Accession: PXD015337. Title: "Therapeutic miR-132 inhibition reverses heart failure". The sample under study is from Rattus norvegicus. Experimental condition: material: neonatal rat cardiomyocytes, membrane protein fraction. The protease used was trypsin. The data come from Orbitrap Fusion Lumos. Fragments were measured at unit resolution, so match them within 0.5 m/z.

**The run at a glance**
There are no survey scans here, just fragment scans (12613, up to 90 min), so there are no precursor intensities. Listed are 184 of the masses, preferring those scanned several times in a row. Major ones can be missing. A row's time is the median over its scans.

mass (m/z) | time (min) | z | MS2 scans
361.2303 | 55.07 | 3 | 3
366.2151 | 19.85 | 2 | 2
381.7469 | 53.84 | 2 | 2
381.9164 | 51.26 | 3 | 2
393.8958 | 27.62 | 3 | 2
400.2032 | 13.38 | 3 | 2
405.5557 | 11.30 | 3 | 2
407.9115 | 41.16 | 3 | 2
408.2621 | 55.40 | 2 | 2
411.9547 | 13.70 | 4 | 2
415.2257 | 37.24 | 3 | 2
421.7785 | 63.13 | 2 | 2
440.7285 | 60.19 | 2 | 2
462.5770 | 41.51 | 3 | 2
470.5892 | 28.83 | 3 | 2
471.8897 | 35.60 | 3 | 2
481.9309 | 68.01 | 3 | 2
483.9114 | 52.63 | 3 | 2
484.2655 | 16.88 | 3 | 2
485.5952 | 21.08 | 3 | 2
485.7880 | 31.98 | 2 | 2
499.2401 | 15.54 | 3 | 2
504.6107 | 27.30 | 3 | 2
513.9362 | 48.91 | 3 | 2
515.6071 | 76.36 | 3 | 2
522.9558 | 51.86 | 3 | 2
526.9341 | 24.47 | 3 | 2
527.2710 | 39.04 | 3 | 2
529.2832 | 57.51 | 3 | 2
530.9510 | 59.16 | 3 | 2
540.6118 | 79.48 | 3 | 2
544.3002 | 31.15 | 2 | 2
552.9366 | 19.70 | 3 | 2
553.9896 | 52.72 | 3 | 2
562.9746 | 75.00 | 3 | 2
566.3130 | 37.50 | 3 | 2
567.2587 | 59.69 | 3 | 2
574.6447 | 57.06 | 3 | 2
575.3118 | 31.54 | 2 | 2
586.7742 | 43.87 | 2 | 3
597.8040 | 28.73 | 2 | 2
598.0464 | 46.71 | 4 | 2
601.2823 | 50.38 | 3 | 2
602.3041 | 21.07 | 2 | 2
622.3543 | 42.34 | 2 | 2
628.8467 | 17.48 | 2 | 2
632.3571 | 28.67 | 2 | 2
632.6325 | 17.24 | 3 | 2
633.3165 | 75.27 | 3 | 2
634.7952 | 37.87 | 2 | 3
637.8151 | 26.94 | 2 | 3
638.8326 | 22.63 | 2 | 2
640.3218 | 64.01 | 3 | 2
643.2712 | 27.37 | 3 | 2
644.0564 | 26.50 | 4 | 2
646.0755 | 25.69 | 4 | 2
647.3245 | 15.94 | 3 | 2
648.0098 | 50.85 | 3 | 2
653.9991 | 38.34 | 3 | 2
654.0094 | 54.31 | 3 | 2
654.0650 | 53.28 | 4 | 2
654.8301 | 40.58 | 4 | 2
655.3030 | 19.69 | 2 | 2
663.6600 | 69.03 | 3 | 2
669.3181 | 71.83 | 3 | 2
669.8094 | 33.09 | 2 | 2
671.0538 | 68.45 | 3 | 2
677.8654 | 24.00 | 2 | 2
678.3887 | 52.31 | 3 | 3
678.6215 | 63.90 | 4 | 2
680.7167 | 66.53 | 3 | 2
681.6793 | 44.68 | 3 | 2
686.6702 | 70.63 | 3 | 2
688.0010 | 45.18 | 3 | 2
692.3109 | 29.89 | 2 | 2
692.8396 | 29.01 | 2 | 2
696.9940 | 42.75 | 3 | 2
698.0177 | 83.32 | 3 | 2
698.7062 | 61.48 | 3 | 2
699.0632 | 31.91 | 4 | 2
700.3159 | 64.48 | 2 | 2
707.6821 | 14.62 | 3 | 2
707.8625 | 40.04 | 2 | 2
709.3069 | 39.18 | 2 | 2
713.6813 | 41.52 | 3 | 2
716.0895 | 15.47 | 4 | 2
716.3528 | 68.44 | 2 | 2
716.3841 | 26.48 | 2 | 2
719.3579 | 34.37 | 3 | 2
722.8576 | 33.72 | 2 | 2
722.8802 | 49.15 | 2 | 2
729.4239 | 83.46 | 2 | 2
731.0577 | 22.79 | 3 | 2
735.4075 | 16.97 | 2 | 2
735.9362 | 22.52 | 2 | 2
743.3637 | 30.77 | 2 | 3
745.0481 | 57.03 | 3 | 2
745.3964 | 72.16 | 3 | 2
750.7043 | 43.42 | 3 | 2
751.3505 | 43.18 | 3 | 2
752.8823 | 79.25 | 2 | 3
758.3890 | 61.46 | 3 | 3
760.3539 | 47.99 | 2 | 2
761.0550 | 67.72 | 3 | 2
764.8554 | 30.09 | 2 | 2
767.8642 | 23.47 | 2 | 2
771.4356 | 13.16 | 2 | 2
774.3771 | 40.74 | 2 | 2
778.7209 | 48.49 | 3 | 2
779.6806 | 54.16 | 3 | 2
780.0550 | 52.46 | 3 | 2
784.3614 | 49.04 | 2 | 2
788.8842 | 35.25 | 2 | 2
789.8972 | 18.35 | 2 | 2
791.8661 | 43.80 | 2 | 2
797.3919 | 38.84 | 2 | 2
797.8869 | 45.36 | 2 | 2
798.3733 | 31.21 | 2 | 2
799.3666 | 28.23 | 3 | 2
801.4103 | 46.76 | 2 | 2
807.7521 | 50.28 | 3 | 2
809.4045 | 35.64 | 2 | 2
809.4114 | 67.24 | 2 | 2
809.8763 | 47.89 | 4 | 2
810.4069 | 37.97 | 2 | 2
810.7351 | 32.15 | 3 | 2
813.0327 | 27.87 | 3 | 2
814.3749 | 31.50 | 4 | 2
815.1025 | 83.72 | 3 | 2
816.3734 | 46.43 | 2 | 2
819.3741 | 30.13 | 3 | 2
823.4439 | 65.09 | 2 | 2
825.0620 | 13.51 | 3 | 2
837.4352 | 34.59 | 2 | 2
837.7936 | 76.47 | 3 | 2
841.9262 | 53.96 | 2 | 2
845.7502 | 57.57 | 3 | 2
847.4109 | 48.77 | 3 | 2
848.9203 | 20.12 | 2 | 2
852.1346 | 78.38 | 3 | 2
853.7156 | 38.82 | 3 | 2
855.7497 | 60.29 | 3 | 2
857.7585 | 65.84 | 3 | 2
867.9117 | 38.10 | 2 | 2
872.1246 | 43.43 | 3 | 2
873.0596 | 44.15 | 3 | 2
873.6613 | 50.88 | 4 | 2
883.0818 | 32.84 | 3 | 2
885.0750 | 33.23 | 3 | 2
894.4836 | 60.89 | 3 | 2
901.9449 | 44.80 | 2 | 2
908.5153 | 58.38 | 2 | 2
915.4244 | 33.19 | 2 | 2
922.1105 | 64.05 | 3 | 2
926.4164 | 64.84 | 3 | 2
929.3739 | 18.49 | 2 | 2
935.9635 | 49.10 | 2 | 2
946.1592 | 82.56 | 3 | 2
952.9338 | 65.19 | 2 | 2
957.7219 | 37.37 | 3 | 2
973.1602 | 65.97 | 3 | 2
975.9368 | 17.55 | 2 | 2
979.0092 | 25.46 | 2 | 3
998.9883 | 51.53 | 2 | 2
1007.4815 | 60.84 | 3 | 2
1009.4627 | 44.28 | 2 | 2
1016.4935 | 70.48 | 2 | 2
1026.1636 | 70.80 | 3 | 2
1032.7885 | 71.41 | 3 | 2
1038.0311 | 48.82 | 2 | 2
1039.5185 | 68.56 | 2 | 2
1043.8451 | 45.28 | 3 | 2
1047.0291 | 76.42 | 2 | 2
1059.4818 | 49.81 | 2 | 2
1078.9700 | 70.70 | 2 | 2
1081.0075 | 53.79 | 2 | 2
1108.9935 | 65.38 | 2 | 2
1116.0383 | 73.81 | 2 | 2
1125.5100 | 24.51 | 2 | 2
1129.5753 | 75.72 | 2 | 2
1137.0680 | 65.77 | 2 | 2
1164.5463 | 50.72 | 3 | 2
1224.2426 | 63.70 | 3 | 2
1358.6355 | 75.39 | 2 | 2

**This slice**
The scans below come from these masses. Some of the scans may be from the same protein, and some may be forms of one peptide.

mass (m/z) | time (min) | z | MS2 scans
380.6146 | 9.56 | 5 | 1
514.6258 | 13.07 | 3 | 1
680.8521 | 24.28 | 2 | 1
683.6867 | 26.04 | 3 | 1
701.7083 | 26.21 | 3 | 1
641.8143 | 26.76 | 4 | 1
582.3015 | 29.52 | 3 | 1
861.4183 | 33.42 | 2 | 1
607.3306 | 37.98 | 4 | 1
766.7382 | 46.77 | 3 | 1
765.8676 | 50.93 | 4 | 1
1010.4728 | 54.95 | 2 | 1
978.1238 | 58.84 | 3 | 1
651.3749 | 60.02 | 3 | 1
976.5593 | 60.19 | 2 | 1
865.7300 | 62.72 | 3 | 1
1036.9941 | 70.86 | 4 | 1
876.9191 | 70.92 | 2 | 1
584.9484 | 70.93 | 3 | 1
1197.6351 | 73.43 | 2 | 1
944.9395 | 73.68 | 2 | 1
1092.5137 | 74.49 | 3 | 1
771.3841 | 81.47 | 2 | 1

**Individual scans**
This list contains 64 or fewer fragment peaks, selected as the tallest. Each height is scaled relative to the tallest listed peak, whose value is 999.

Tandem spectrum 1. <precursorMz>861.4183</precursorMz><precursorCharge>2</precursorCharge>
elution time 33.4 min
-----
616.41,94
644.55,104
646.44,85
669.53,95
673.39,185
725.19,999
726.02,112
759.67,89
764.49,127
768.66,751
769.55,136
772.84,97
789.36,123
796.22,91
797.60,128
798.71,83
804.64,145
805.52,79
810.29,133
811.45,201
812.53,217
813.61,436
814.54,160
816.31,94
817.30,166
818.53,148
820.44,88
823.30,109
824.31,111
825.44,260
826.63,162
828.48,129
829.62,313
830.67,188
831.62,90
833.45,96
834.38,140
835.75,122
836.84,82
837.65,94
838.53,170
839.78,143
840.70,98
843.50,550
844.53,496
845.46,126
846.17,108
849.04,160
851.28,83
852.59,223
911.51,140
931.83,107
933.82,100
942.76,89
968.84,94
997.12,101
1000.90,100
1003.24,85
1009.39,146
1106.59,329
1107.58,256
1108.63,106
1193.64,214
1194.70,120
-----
Likeliest peptide: SVSPSASPVVC[+57.0215]YQANR
Posterior probability: 90%
Peak assignments:
y13++: 725.19
y14++: 768.66
y9+: 1106.59
y9+ isotope: 1107.58
p-H2O++: 852.59
b9+: 812.53
y10+: 1193.64
y6+: 811.45
b10+: 911.51
y10+ isotope: 1194.70
b7+: 616.41

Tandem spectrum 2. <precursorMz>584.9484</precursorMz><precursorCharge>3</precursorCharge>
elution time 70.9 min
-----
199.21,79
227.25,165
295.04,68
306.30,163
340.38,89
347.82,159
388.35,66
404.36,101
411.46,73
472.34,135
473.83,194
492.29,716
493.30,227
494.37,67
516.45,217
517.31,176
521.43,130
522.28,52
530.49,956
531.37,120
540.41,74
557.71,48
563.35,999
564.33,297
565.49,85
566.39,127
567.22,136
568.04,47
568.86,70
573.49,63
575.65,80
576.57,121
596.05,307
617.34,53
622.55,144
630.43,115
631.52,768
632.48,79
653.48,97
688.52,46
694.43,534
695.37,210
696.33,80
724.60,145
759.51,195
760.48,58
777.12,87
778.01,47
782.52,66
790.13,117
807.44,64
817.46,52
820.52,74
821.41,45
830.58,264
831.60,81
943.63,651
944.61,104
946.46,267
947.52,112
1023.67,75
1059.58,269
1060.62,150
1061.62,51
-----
Likeliest peptide: LSEKETEELMAWMR
Posterior probability: 99%
Peak assignments:
y4+: 563.35
b9++: 530.49
b11++: 631.52
y3+: 492.29
y5+: 694.43
b10++: 596.05
y4+ isotope: 564.33
b9+: 1059.58
b8+: 946.46
y3+ isotope: 493.30
y5+ isotope: 695.37
b8++: 473.83
y2+: 306.30
y5++: 347.82
b9+ isotope: 1060.62
b12++: 724.60
b11-H2O++: 622.55
b9-H2O++: 521.43
b13++: 790.13
b8+ isotope: 947.52
y6++: 404.36
y12++: 777.12
y13++: 820.52
y6+: 807.44
b7+: 817.46
b6+: 688.52

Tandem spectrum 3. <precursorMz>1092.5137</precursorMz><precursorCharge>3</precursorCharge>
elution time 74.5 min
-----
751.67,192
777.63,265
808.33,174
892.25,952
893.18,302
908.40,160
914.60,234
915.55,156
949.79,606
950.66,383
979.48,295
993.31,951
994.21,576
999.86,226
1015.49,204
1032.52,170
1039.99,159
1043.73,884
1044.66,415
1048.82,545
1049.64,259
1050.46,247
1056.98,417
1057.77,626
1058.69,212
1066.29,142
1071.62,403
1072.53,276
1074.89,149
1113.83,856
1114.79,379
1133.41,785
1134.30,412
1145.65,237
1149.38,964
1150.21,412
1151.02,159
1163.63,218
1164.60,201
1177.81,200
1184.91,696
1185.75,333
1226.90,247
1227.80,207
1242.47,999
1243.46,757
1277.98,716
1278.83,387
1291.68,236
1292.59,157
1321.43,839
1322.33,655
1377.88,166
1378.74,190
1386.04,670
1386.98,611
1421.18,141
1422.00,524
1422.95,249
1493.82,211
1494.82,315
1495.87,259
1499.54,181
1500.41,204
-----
Likeliest peptide: GTEFAESADAALQSDPALQDAGDTSKKEYFI
Posterior probability: 99%
Peak assignments:
y23++: 1242.47
y21++: 1149.38
y16++: 892.25
y18++: 993.31
y20++: 1113.83
y25++: 1321.43
y24++: 1277.98
y22++: 1184.91
y26++: 1386.04
y17++: 949.79
y19++: 1056.98
y28++: 1494.82
b10+: 979.48
b13+: 1291.68
y7+: 914.60
b12+: 1163.63
b15+: 1493.82
y8+: 1015.49
b12+ isotope: 1164.60
b14+: 1378.74
b29++: 1499.54
b11-H2O+: 1032.52
b9+: 908.40
y29+++: 1039.99
b13+ isotope: 1292.59
y7+ isotope: 915.55
y27++: 1421.18

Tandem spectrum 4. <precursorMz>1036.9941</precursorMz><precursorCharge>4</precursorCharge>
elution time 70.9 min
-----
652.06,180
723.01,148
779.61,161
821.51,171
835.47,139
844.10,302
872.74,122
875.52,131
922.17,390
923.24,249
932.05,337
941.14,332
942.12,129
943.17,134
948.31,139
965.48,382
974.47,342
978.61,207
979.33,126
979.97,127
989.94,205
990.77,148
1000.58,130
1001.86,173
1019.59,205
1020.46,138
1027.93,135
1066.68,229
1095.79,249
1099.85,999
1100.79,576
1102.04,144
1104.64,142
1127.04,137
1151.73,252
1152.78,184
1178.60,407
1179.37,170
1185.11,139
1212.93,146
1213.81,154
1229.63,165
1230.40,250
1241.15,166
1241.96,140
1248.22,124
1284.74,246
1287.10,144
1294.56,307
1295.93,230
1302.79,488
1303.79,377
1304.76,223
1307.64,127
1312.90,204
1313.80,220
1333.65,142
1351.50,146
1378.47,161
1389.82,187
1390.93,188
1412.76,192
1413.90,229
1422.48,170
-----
Likeliest peptide: STVHDQEHIMEHLEGVINQPEAEMSPQELQLHYFK isolated at M+1
Posterior probability: 65%
Alternative assignments: STVHDQEHIMEHLEGVIN[+0.9840]QPEAEMSPQELQLHYFK, probability 10%; something else, probability 25%
Deamidation and a 13C precursor both add about 1 Da.
Peak assignments under the best match:
b19++: 1099.85
y10+: 1302.79
b10+: 1178.60
b16++: 922.17
y10+ isotope: 1303.79
y22++: 1294.56
b14++: 844.10
y19++: 1151.73
b17++: 978.61
b23++: 1312.90
y11+ isotope: 1390.93
y11+: 1389.82
y10++: 652.06
y21++: 1229.63
b13++: 779.61
b24++: 1378.47
b12++: 723.01
b21++: 1212.93
b25+++ or y7+: 948.31
y6+: 835.47
b11+: 1307.64
b22++: 1248.22

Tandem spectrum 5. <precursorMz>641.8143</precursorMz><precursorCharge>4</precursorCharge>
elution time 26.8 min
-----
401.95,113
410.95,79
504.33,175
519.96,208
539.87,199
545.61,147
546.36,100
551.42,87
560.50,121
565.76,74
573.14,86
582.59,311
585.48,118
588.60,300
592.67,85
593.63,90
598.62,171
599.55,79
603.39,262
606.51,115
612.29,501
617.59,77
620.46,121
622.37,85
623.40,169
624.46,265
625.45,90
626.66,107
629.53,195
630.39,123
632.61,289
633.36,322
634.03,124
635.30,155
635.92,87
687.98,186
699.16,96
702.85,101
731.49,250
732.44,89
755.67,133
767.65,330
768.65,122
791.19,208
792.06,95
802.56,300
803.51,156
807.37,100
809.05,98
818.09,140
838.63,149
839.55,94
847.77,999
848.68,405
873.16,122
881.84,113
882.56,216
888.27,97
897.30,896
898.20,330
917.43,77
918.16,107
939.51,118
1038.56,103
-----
Likeliest peptide: HHSENQSLDRVTETQAQVDELK
Posterior probability: 90%
Peak assignments:
b16+++: 612.29
b13++: 767.65
y15+++: 582.59
y7+: 802.56
y5+: 603.39
y6+: 731.49
y4+: 504.33
y7+ isotope: 803.51
b14++: 818.09
y15++ or b15-H2O++: 873.16
b12++: 702.85
y6+ isotope: 732.44
b7++: 410.95
b16++: 917.43

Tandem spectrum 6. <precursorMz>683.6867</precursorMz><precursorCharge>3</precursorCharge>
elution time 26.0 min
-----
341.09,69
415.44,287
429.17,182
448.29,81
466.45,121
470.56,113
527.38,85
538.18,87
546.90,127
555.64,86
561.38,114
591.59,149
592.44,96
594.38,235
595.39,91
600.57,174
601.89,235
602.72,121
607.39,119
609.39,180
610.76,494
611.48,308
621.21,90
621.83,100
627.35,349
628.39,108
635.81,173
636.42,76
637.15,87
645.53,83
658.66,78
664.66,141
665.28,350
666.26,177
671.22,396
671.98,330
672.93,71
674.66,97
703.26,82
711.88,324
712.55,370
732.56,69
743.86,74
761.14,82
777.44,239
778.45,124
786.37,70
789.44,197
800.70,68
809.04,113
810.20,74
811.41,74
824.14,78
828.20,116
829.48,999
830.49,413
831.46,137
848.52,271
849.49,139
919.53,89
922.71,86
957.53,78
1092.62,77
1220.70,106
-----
Likeliest peptide: EKGPSQPPTAVQPSGPVNMK
Posterior probability: 90%
Peak assignments:
y8+ or b17++: 829.48
b12++: 610.76
b6+: 627.35
y14++: 711.88
y8++: 415.44
b12-H2O++: 601.89
b6-H2O+: 609.39
b11++: 546.90
b6+ isotope: 628.39
b12+: 1220.70
y6+: 645.53
y9+: 957.53
b11+: 1092.62
y8-H2O+: 811.41
y7+: 732.56

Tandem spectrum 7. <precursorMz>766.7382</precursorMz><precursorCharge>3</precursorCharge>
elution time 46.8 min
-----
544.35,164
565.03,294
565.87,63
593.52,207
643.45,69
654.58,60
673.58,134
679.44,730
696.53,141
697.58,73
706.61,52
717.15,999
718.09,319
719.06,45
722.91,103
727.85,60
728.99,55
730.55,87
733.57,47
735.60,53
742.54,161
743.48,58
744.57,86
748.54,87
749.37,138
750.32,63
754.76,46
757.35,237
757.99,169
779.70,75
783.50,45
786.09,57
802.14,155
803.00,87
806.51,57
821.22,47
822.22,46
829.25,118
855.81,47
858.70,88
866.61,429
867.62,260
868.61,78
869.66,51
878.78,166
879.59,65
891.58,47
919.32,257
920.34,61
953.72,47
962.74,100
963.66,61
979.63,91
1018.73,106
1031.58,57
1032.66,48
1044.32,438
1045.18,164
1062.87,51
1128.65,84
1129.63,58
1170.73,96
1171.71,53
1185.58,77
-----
Likeliest peptide: LVKEIIAVSC[+57.0215]GPPQC[+57.0215]QETIR
Posterior probability: 99%
Peak assignments:
y12++: 717.15
b6-NH3+: 679.44
b8+: 866.61
y9++: 565.03
b8+ isotope: 867.62
y10++: 593.52
y14++: 802.14
b6+: 696.53
y11++: 673.58
b11+: 1170.73
y17++: 979.63
y15++: 858.70
y9+: 1128.65
y10+: 1185.58
b6+ isotope: 697.58
y9+ isotope: 1129.63
y6+: 806.51
y8+: 1031.58
b11+ isotope: 1171.71
b9+: 953.72

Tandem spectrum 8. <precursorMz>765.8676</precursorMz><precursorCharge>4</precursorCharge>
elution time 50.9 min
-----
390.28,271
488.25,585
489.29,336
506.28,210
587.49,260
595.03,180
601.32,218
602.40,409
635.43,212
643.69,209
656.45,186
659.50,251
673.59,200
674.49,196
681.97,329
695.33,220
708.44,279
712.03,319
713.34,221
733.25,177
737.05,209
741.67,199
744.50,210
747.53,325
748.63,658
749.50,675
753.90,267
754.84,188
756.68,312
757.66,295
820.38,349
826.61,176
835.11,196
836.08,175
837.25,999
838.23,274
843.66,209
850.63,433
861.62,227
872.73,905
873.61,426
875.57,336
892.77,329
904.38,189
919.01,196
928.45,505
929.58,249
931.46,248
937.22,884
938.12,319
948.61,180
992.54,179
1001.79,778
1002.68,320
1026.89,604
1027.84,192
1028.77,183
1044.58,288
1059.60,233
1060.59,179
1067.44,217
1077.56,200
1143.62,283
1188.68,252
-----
Likeliest peptide: IKAEVEEEMEEAEEEQVVEEEPTVKK
Posterior probability: 90%
Peak assignments:
y14++: 837.25
y15++: 872.73
y16++: 937.22
y17++ or b17++: 1001.79
b8+: 928.45
y18+++: 712.03
b10+: 1188.68
b11++: 659.50
b8+ isotope: 929.58
b9+: 1059.60
y18++: 1067.44
b10++: 595.03
b9+ isotope: 1060.59

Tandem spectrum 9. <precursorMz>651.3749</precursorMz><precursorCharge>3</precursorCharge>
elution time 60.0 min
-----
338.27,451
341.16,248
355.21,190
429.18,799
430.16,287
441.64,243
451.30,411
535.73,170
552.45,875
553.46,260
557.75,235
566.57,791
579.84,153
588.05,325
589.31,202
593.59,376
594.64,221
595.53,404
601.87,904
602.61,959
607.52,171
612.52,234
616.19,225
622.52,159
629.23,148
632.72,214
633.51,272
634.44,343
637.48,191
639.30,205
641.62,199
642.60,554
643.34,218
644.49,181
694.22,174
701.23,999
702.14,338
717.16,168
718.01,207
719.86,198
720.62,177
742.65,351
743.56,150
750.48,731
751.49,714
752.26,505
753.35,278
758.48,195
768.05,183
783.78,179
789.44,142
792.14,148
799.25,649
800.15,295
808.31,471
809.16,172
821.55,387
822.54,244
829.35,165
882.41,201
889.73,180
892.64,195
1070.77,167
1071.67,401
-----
Likeliest peptide: VALQHNLGLGGAAVVTLYR
Posterior probability: 99%
Peak assignments:
b15++: 701.23
b13++: 601.87
y4+: 552.45
b12++: 566.57
y6+: 750.48
b14-H2O++: 642.60
b17++: 808.31
y2+: 338.27
y3+: 451.30
y7+: 821.55
b16-H2O++: 742.65
y4+ isotope: 553.46
y7+ isotope: 822.54
y8+: 892.64
b7-H2O+: 758.48
b18++: 889.73

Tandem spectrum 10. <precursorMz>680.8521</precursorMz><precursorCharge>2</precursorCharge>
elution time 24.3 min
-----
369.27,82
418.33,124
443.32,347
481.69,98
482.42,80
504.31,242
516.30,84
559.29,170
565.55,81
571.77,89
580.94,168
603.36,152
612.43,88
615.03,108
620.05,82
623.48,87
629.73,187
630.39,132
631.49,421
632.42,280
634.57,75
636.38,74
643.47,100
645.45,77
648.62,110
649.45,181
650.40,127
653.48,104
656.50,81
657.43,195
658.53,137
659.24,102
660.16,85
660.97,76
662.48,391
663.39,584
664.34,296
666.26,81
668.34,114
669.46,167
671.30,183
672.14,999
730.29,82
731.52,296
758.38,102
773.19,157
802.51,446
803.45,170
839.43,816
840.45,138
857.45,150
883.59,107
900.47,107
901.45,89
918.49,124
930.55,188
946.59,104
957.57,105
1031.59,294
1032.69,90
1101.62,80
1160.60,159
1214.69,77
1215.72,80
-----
Against scan 5, the neutral mass is about 1203.54 Da lighter. Recurring here: that scan's y4+, y5+, y6+ and y7+.
Likeliest peptide: VTETQAQVDELK
Posterior probability: 99%
Peak assignments:
p-H2O++: 672.14
b8-H2O+: 839.43
y7+: 802.51
y11++: 631.49
y6+: 731.52
y9+: 1031.59
y4+: 504.31
y8+: 930.55
b5+: 559.29
y7+ isotope: 803.45
y10++: 580.94
y10+: 1160.60
y5+: 603.36
b8+: 857.45
b6+: 630.39
b7+: 758.38
y9+ isotope: 1032.69
b6-H2O+: 612.43
y9++: 516.30
b10+: 1101.62
b11+: 1214.69

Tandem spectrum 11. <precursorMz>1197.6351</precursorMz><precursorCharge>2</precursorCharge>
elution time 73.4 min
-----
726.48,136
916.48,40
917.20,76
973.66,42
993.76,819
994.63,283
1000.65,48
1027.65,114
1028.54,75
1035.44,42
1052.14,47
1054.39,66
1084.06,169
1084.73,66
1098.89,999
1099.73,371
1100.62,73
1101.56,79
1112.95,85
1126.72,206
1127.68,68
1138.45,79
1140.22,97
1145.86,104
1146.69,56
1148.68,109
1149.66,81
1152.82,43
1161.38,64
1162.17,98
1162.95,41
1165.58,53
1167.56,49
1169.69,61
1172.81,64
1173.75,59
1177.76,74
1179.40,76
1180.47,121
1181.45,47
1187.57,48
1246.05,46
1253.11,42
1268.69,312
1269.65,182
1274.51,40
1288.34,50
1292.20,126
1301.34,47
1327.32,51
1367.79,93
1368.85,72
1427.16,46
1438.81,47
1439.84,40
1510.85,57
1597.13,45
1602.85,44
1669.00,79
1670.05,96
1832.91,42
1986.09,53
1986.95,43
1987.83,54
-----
Likeliest peptide: VVPLPGPPGAAGLPGSPGFPGPQGDR
Posterior probability: 90%
Peak assignments:
y24++: 1098.89
y22++: 993.76
y13+: 1268.69
b13+: 1126.72
y13+ isotope: 1269.65
y7+: 726.48
y10+: 1027.65
b19+ isotope: 1670.05
b16+: 1367.79
b19+: 1669.00
y10+ isotope: 1028.54
b16+ isotope: 1368.85
b13+ isotope: 1127.68
y22+: 1986.09
y15+: 1438.81
y22+ isotope: 1986.95
y20++: 916.48
y15+ isotope: 1439.84

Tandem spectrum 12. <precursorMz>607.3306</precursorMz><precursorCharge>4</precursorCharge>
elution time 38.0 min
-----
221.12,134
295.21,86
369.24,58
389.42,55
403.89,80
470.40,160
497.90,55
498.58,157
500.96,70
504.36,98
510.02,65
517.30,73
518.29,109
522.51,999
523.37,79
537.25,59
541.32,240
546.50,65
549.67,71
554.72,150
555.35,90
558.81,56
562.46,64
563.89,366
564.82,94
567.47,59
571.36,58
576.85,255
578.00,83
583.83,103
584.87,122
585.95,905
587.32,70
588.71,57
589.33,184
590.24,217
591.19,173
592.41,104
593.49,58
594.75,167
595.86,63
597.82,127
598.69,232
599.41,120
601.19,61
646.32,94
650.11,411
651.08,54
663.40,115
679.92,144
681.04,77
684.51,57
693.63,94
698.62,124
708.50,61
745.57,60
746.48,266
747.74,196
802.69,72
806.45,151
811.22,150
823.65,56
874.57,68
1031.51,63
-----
Likeliest peptide: KLVKEIIAVSC[+57.0215]GPPQC[+57.0215]QETIR
Posterior probability: 99%
Peak assignments:
b12++: 650.11
b10++ or b15+++: 541.32
y6+: 806.45
b15++: 811.22
b13++: 698.62
y4+: 518.29
y5+: 646.32
y6++ or b7-H2O++: 403.89
y8+: 1031.51
y3+: 389.42
b9++: 497.90

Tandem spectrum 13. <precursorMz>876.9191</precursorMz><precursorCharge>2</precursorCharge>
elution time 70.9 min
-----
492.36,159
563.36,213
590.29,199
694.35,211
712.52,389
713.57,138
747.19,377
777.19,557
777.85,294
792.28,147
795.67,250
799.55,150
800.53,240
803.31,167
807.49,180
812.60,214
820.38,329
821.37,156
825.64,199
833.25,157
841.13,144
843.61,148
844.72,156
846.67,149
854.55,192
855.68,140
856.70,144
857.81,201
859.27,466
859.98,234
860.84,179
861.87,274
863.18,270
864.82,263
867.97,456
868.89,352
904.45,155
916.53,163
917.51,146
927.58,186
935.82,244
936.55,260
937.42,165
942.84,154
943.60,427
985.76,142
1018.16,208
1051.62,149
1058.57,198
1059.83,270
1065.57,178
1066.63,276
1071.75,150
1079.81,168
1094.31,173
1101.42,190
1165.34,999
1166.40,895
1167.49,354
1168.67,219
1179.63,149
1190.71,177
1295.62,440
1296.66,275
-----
Same neutral mass as scan 2, in a different charge state and at about the same time. Recurring here: scan 2's y3+, y4+, y5+, y6+, y12++ and y13++.
Likeliest peptide: LSEKETEELMAWMR
Posterior probability: 99%
Peak assignments:
y12++: 777.19
p-H2O++: 867.97
y10+: 1295.62
y11++: 712.52
y13++: 820.38
y10+ isotope: 1296.66
y7+: 936.55
b7-NH3+: 800.53
y4+: 563.36
y5+: 694.35
y6+: 807.49
y8+: 1065.57
b10+: 1190.71
y7+ isotope: 937.42
y3+: 492.36

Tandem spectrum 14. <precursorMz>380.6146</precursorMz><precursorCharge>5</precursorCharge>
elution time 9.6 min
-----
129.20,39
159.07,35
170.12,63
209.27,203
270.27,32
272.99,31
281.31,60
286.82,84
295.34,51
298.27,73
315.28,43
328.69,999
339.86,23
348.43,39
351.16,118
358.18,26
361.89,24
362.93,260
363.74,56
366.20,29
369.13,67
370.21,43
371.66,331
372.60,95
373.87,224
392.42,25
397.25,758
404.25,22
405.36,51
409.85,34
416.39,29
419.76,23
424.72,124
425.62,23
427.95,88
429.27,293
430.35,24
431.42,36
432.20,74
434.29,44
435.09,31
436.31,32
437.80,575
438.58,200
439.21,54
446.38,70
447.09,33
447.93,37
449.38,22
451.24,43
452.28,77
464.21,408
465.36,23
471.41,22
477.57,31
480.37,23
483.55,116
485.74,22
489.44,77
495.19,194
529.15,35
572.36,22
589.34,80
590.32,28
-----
Likeliest peptide: WKHHPSIRPTLEGGKR
Posterior probability: 90%
Peak assignments:
y12+++: 437.80
y8++: 429.27
y4++: 209.27
b12+++: 495.19
y13+++: 483.55
b4+: 589.34
b3+: 452.28
b2+: 315.28
b4+ isotope: 590.32

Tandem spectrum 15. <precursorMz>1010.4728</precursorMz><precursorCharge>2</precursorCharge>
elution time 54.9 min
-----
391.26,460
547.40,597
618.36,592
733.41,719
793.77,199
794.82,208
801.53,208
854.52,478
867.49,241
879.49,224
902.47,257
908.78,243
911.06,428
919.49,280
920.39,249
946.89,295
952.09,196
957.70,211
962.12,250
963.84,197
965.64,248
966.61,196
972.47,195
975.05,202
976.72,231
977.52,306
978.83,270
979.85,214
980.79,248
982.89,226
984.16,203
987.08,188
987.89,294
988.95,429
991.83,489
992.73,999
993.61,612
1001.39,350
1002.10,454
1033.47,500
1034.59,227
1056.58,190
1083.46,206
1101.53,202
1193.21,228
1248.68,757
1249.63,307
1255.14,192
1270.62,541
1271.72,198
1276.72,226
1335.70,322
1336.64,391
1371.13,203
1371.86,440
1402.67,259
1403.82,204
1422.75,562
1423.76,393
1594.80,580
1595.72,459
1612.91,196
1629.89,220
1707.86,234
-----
Likeliest peptide: QALLGDSSSQNWDAGVTDR
Posterior probability: 99%
Peak assignments:
y11+: 1248.68
y7+: 733.41
y5+: 547.40
y6+: 618.36
y15+: 1594.80
y13+: 1422.75
y9+: 1033.47
y16++: 854.52
y3+: 391.26
y15+ isotope: 1595.72
y17++: 911.06
y13+ isotope: 1423.76
p-H2O++: 1001.39
y12+: 1335.70
y11+ isotope: 1249.63
y18++: 946.89
y8+: 919.49
b13+: 1402.67
y8-NH3+: 902.47
y16+: 1707.86
y9+ isotope: 1034.59
b16+: 1629.89
b13+ isotope: 1403.82
b11+: 1101.53
b16-NH3+: 1612.91

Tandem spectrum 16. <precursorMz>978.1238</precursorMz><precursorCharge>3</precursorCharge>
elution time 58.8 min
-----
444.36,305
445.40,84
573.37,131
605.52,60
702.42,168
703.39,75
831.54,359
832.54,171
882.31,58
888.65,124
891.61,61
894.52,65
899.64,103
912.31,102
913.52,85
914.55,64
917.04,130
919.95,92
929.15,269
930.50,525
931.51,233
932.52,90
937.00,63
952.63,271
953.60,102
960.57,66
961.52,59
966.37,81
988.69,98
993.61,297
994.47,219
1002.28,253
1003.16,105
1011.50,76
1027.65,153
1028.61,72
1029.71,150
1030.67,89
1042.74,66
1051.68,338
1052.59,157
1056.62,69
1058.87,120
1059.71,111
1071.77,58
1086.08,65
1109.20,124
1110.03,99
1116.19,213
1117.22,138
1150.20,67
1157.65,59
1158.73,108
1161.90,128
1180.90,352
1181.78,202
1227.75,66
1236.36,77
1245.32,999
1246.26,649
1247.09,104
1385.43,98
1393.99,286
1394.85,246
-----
Likeliest peptide: IKAEVEEEMEEAEEEQVVEEEPTVK
Posterior probability: 90%
Peak assignments:
b21++: 1245.32
y8+: 930.50
y7+: 831.54
b20++: 1180.90
b18++: 1051.68
y4+: 444.36
b24++: 1393.99
b16++: 952.63
b17++: 1002.28
y8+ isotope: 931.51
b19++: 1116.19
y7+ isotope: 832.54
y6+: 702.42
y9+: 1029.71
y5+: 573.37
b15++: 888.65
y9+ isotope: 1030.67
y4+ isotope: 445.40
y9-H2O+: 1011.50
y6+ isotope: 703.39
y10+: 1157.65

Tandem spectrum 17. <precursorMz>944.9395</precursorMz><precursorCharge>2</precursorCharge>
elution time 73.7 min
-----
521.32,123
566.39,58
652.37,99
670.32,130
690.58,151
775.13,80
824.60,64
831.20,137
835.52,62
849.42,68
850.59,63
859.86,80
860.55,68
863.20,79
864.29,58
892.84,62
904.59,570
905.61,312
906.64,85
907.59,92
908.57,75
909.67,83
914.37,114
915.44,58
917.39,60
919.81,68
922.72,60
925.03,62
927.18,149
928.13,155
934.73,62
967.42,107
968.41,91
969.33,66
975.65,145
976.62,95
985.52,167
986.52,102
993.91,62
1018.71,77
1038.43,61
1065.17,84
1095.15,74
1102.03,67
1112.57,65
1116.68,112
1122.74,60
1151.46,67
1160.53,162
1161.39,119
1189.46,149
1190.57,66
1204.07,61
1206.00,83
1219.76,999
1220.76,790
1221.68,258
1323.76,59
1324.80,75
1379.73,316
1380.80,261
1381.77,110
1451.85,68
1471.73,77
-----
Likeliest peptide: YGMSAC[+57.0215]PFAPQLFGSAGK
Posterior probability: 90%
Peak assignments:
y12+: 1219.76
y12+ isotope: 1220.76
y9+: 904.59
y13+: 1379.73
y9+ isotope: 905.61
y13+ isotope: 1380.80
b9+: 985.52
y13++: 690.58
y10+: 975.65
b6+: 670.32
b8+: 914.37
b9-H2O+: 967.42
b9+ isotope: 986.52
b6-H2O+: 652.37
y10+ isotope: 976.62
y11+: 1122.74
b12+: 1323.76
y6+: 566.39
b8+ isotope: 915.44

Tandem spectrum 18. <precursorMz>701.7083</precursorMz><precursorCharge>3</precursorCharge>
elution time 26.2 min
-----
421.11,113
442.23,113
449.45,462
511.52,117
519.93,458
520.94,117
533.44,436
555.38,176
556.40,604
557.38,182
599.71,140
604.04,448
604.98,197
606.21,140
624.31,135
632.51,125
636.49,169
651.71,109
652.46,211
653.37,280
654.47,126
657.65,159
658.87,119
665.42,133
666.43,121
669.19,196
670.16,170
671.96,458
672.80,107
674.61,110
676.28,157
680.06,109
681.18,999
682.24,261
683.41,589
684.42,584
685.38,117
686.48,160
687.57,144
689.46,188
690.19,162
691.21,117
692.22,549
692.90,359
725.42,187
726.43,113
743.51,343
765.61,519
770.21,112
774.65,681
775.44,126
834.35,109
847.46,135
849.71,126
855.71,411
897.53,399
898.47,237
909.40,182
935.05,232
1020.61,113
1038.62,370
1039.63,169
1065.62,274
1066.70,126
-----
Likeliest peptide: KREEVTPPTPAPEDPAQLK
Posterior probability: 90%
Peak assignments:
y13++: 681.18
b14++: 774.65
y5+: 556.40
b14-H2O++: 765.61
y8++: 449.45
b9++: 519.93
b11++: 604.04
y10++: 533.44
y8+: 897.53
b9+: 1038.62
b6+: 743.51
y10+: 1065.62
y8+ isotope: 898.47
b12++: 652.46
b6-H2O+: 725.42
y5+ isotope: 557.38
b9+ isotope: 1039.63
y10+ isotope: 1066.70
y12++: 632.51
b9-H2O+: 1020.61

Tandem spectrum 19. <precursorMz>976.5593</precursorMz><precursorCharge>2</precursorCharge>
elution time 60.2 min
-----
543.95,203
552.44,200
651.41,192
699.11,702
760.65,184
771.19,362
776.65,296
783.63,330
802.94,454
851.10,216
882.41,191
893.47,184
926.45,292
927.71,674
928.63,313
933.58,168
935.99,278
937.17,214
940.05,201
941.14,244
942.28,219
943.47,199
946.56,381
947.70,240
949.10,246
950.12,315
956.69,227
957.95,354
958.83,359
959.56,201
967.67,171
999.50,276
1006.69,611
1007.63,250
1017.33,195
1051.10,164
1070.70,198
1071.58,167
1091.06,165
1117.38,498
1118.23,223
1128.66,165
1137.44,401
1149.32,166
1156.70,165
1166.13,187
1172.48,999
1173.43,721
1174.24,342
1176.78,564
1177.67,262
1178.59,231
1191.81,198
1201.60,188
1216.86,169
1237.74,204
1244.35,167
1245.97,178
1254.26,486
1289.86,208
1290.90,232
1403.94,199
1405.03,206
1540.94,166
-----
Likeliest peptide: VALQHNLGLGGAAVVTLYR
Posterior probability: 90%
Peak assignments:
y10+: 1006.69
y12+: 1176.78
b9+: 946.56
y15++: 771.19
b7+: 776.65
y12+ isotope: 1177.67
y10+ isotope: 1007.63
b9+ isotope: 947.70
y13+: 1289.86
y14+ isotope: 1405.03
y4+: 552.44
y14+: 1403.94
y5+: 651.41
p-H2O++: 967.67
y15+: 1540.94

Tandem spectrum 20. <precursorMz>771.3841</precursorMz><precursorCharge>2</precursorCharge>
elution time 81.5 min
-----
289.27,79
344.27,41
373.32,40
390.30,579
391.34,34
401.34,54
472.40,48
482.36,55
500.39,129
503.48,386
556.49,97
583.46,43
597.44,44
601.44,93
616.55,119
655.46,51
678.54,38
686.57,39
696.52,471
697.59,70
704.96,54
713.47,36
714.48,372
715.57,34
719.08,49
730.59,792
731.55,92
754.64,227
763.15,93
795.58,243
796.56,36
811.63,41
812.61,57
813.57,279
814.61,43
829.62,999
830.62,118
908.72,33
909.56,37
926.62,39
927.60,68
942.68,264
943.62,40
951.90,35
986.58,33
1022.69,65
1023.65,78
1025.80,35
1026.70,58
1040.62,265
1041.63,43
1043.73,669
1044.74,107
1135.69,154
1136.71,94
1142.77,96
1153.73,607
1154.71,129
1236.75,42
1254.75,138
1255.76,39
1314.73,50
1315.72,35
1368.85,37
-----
Likeliest peptide: NLSDDASALVFFSR
Posterior probability: 55%
Alternative assignments: something else, probability 45%
Peak assignments:
y13++: 714.48
b6+: 616.55
y4+: 556.49
y5+: 655.46
y12+: 1314.73
y8+: 926.62
y8-NH3+: 909.56
y12+ isotope: 1315.72
b10+: 986.58

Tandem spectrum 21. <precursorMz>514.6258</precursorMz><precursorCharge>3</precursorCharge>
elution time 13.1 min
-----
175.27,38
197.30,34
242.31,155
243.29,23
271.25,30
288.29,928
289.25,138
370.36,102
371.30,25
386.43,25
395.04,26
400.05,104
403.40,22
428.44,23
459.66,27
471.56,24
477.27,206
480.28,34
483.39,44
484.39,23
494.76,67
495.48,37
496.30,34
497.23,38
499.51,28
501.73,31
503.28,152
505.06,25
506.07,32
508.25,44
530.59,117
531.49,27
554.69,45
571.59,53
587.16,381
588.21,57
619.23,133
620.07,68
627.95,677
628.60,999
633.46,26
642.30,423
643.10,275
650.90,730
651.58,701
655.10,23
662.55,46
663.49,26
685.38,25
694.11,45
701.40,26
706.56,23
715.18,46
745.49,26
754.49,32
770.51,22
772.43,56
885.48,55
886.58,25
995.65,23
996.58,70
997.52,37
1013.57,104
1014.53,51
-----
Likeliest peptide: LKQLAAEQEKDIR
Posterior probability: 99%
Peak assignments:
y2+: 288.29
y11++: 650.90
b11++: 627.95
y10++: 587.16
y12+++: 477.27
b2+: 242.31
y9++: 530.59
b3+: 370.36
y12++: 715.18
b4+: 483.39
y1+: 175.27
b7+: 754.49
y6++: 395.04
b3+ isotope: 371.30
y3+: 403.40

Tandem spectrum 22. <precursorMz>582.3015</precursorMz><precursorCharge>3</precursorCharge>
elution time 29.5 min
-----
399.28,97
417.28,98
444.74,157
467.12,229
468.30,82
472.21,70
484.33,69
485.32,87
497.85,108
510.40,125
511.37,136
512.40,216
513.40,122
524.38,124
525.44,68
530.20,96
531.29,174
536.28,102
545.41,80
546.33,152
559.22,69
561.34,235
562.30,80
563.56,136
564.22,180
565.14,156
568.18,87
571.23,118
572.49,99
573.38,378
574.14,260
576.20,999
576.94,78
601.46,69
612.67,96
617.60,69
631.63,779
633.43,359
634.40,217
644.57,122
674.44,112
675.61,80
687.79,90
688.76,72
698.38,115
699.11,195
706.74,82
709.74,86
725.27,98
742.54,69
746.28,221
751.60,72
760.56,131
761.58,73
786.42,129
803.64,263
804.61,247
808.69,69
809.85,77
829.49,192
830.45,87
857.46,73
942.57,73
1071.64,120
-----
Likeliest peptide: VRPSEEMIELEKER
Posterior probability: 90%
Peak assignments:
p-H2O+++: 576.20
y6+: 803.64
y4+: 561.34
b7+: 829.49
b9+: 1071.64
b6+: 698.38
y5+: 674.44
b9++: 536.28
b7+ isotope: 830.45
y4+ isotope: 562.30
b8+: 942.57

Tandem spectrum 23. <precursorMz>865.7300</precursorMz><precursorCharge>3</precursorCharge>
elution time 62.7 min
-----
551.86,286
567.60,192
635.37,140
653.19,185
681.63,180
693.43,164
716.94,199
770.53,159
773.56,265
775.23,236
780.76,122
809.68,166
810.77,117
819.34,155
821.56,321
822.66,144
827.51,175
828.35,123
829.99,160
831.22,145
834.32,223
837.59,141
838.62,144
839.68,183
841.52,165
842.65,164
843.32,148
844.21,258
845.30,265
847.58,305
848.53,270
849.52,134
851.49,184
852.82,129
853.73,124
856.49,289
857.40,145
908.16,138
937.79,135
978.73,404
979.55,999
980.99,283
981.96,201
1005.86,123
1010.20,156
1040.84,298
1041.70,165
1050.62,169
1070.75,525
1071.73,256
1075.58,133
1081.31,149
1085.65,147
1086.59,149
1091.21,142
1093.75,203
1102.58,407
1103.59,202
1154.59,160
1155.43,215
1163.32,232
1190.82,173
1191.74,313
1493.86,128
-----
Relative to scan 3, this peptide measures about 680.35 Da lighter. The peaks in common include scan 3's b10+ and b15+. Shifted by that mass, divided by the ion's charge: scan 3's y16++ to 551.86 (y11++ here), y18++ to 653.19 (y13++ here), y19++ to 716.94 (y14++ here), y20++ to 773.56 (y15++ here), y24++ to 937.79 (y19++ here).
Likeliest peptide: GTEFAESADAALQSDPALQDAGDTSK
Posterior probability: 99%
Peak assignments:
b10+: 979.55
y11+: 1102.58
y8+: 821.56
y11++: 551.86
y20++: 980.99
y15++: 773.56
y11+ isotope: 1103.59
y14++: 716.94
y13++: 653.19
b11+: 1050.62
y7+: 693.43
y23++: 1154.59
y22++: 1081.31
y8+ isotope: 822.66
b6+: 635.37
y19++: 937.79
b15+: 1493.86

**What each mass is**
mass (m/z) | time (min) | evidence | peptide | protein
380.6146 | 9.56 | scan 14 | WKHHPSIRPTLEGGKR | Etfdh
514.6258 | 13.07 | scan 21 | LKQLAAEQEKDIR | Etfdh
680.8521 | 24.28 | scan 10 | VTETQAQVDELK | Vamp7
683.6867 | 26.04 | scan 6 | EKGPSQPPTAVQPSGPVNMK | Akap2
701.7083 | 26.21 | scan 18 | KREEVTPPTPAPEDPAQLK | Mtdh
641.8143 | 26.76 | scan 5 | HHSENQSLDRVTETQAQVDELK | Vamp7
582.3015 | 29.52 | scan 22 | VRPSEEMIELEKER | Akap2
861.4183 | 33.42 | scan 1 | SVSPSASPVVC[+57.0215]YQANR | Fstl1
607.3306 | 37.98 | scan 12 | KLVKEIIAVSC[+57.0215]GPPQC[+57.0215]QETIR | Etfb
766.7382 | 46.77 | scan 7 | LVKEIIAVSC[+57.0215]GPPQC[+57.0215]QETIR | Etfb
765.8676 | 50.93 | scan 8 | IKAEVEEEMEEAEEEQVVEEEPTVKK | Nop58
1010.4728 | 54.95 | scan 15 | QALLGDSSSQNWDAGVTDR | Stx6
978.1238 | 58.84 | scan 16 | IKAEVEEEMEEAEEEQVVEEEPTVK | Nop58
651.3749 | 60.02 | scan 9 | VALQHNLGLGGAAVVTLYR | Scp2
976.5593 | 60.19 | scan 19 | VALQHNLGLGGAAVVTLYR | Scp2
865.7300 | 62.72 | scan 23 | GTEFAESADAALQSDPALQDAGDTSK | Gypc
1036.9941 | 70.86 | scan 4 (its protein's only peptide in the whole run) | STVHDQEHIMEHLEGVINQPEAEMSPQELQLHYFK isolated at M+1 (uncertain) | Mcfd2, if the peptide is right (rests on one peptide)
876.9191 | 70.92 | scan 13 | LSEKETEELMAWMR | Trap1
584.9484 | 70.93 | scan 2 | LSEKETEELMAWMR | Trap1
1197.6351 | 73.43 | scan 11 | VVPLPGPPGAAGLPGSPGFPGPQGDR | Col4a1
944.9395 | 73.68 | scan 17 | YGMSAC[+57.0215]PFAPQLFGSAGK | Scp2
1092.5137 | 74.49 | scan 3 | GTEFAESADAALQSDPALQDAGDTSKKEYFI | Gypc
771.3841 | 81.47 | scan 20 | NLSDDASALVFFSR (uncertain) | Naga, if the peptide is right

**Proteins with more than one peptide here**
- Scans 3 and 23: 2 peptides of Glycophorin-C (Gypc, Q6XFR6). These scans cover residues 65-95 of its 95 residues.
- Scans 5 and 10: 2 peptides of Vesicle-associated membrane protein 7 (Vamp7, Q9JHW5). These scans cover residues 116-137 of its 220 residues.
- Scans 6 and 22: 2 peptides of A-kinase anchor protein 2 (Akap2, Q5U301). These scans cover residues 209-222 and 663-682 of its 870 residues.
- Scans 7 and 12: 2 peptides of Electron transfer flavoprotein subunit beta (Etfb, Q68FU3). These scans cover residues 56-76 of its 255 residues.
- Scans 8 and 16: 2 peptides of Nucleolar protein 58 (Nop58, Q9QZ86). These scans cover residues 466-491 of its 534 residues.
- Scans 9, 17 and 19: 2 peptides of Sterol carrier protein 2 (Scp2, P11915). These scans cover residues 151-168 and 386-404 of its 547 residues.
- Scans 14 and 21: 2 peptides of Electron transfer flavoprotein-ubiquinone oxidoreductase, mitochondrial (Etfdh, Q6UPE1). These scans cover residues 86-98 and 342-357 of its 616 residues.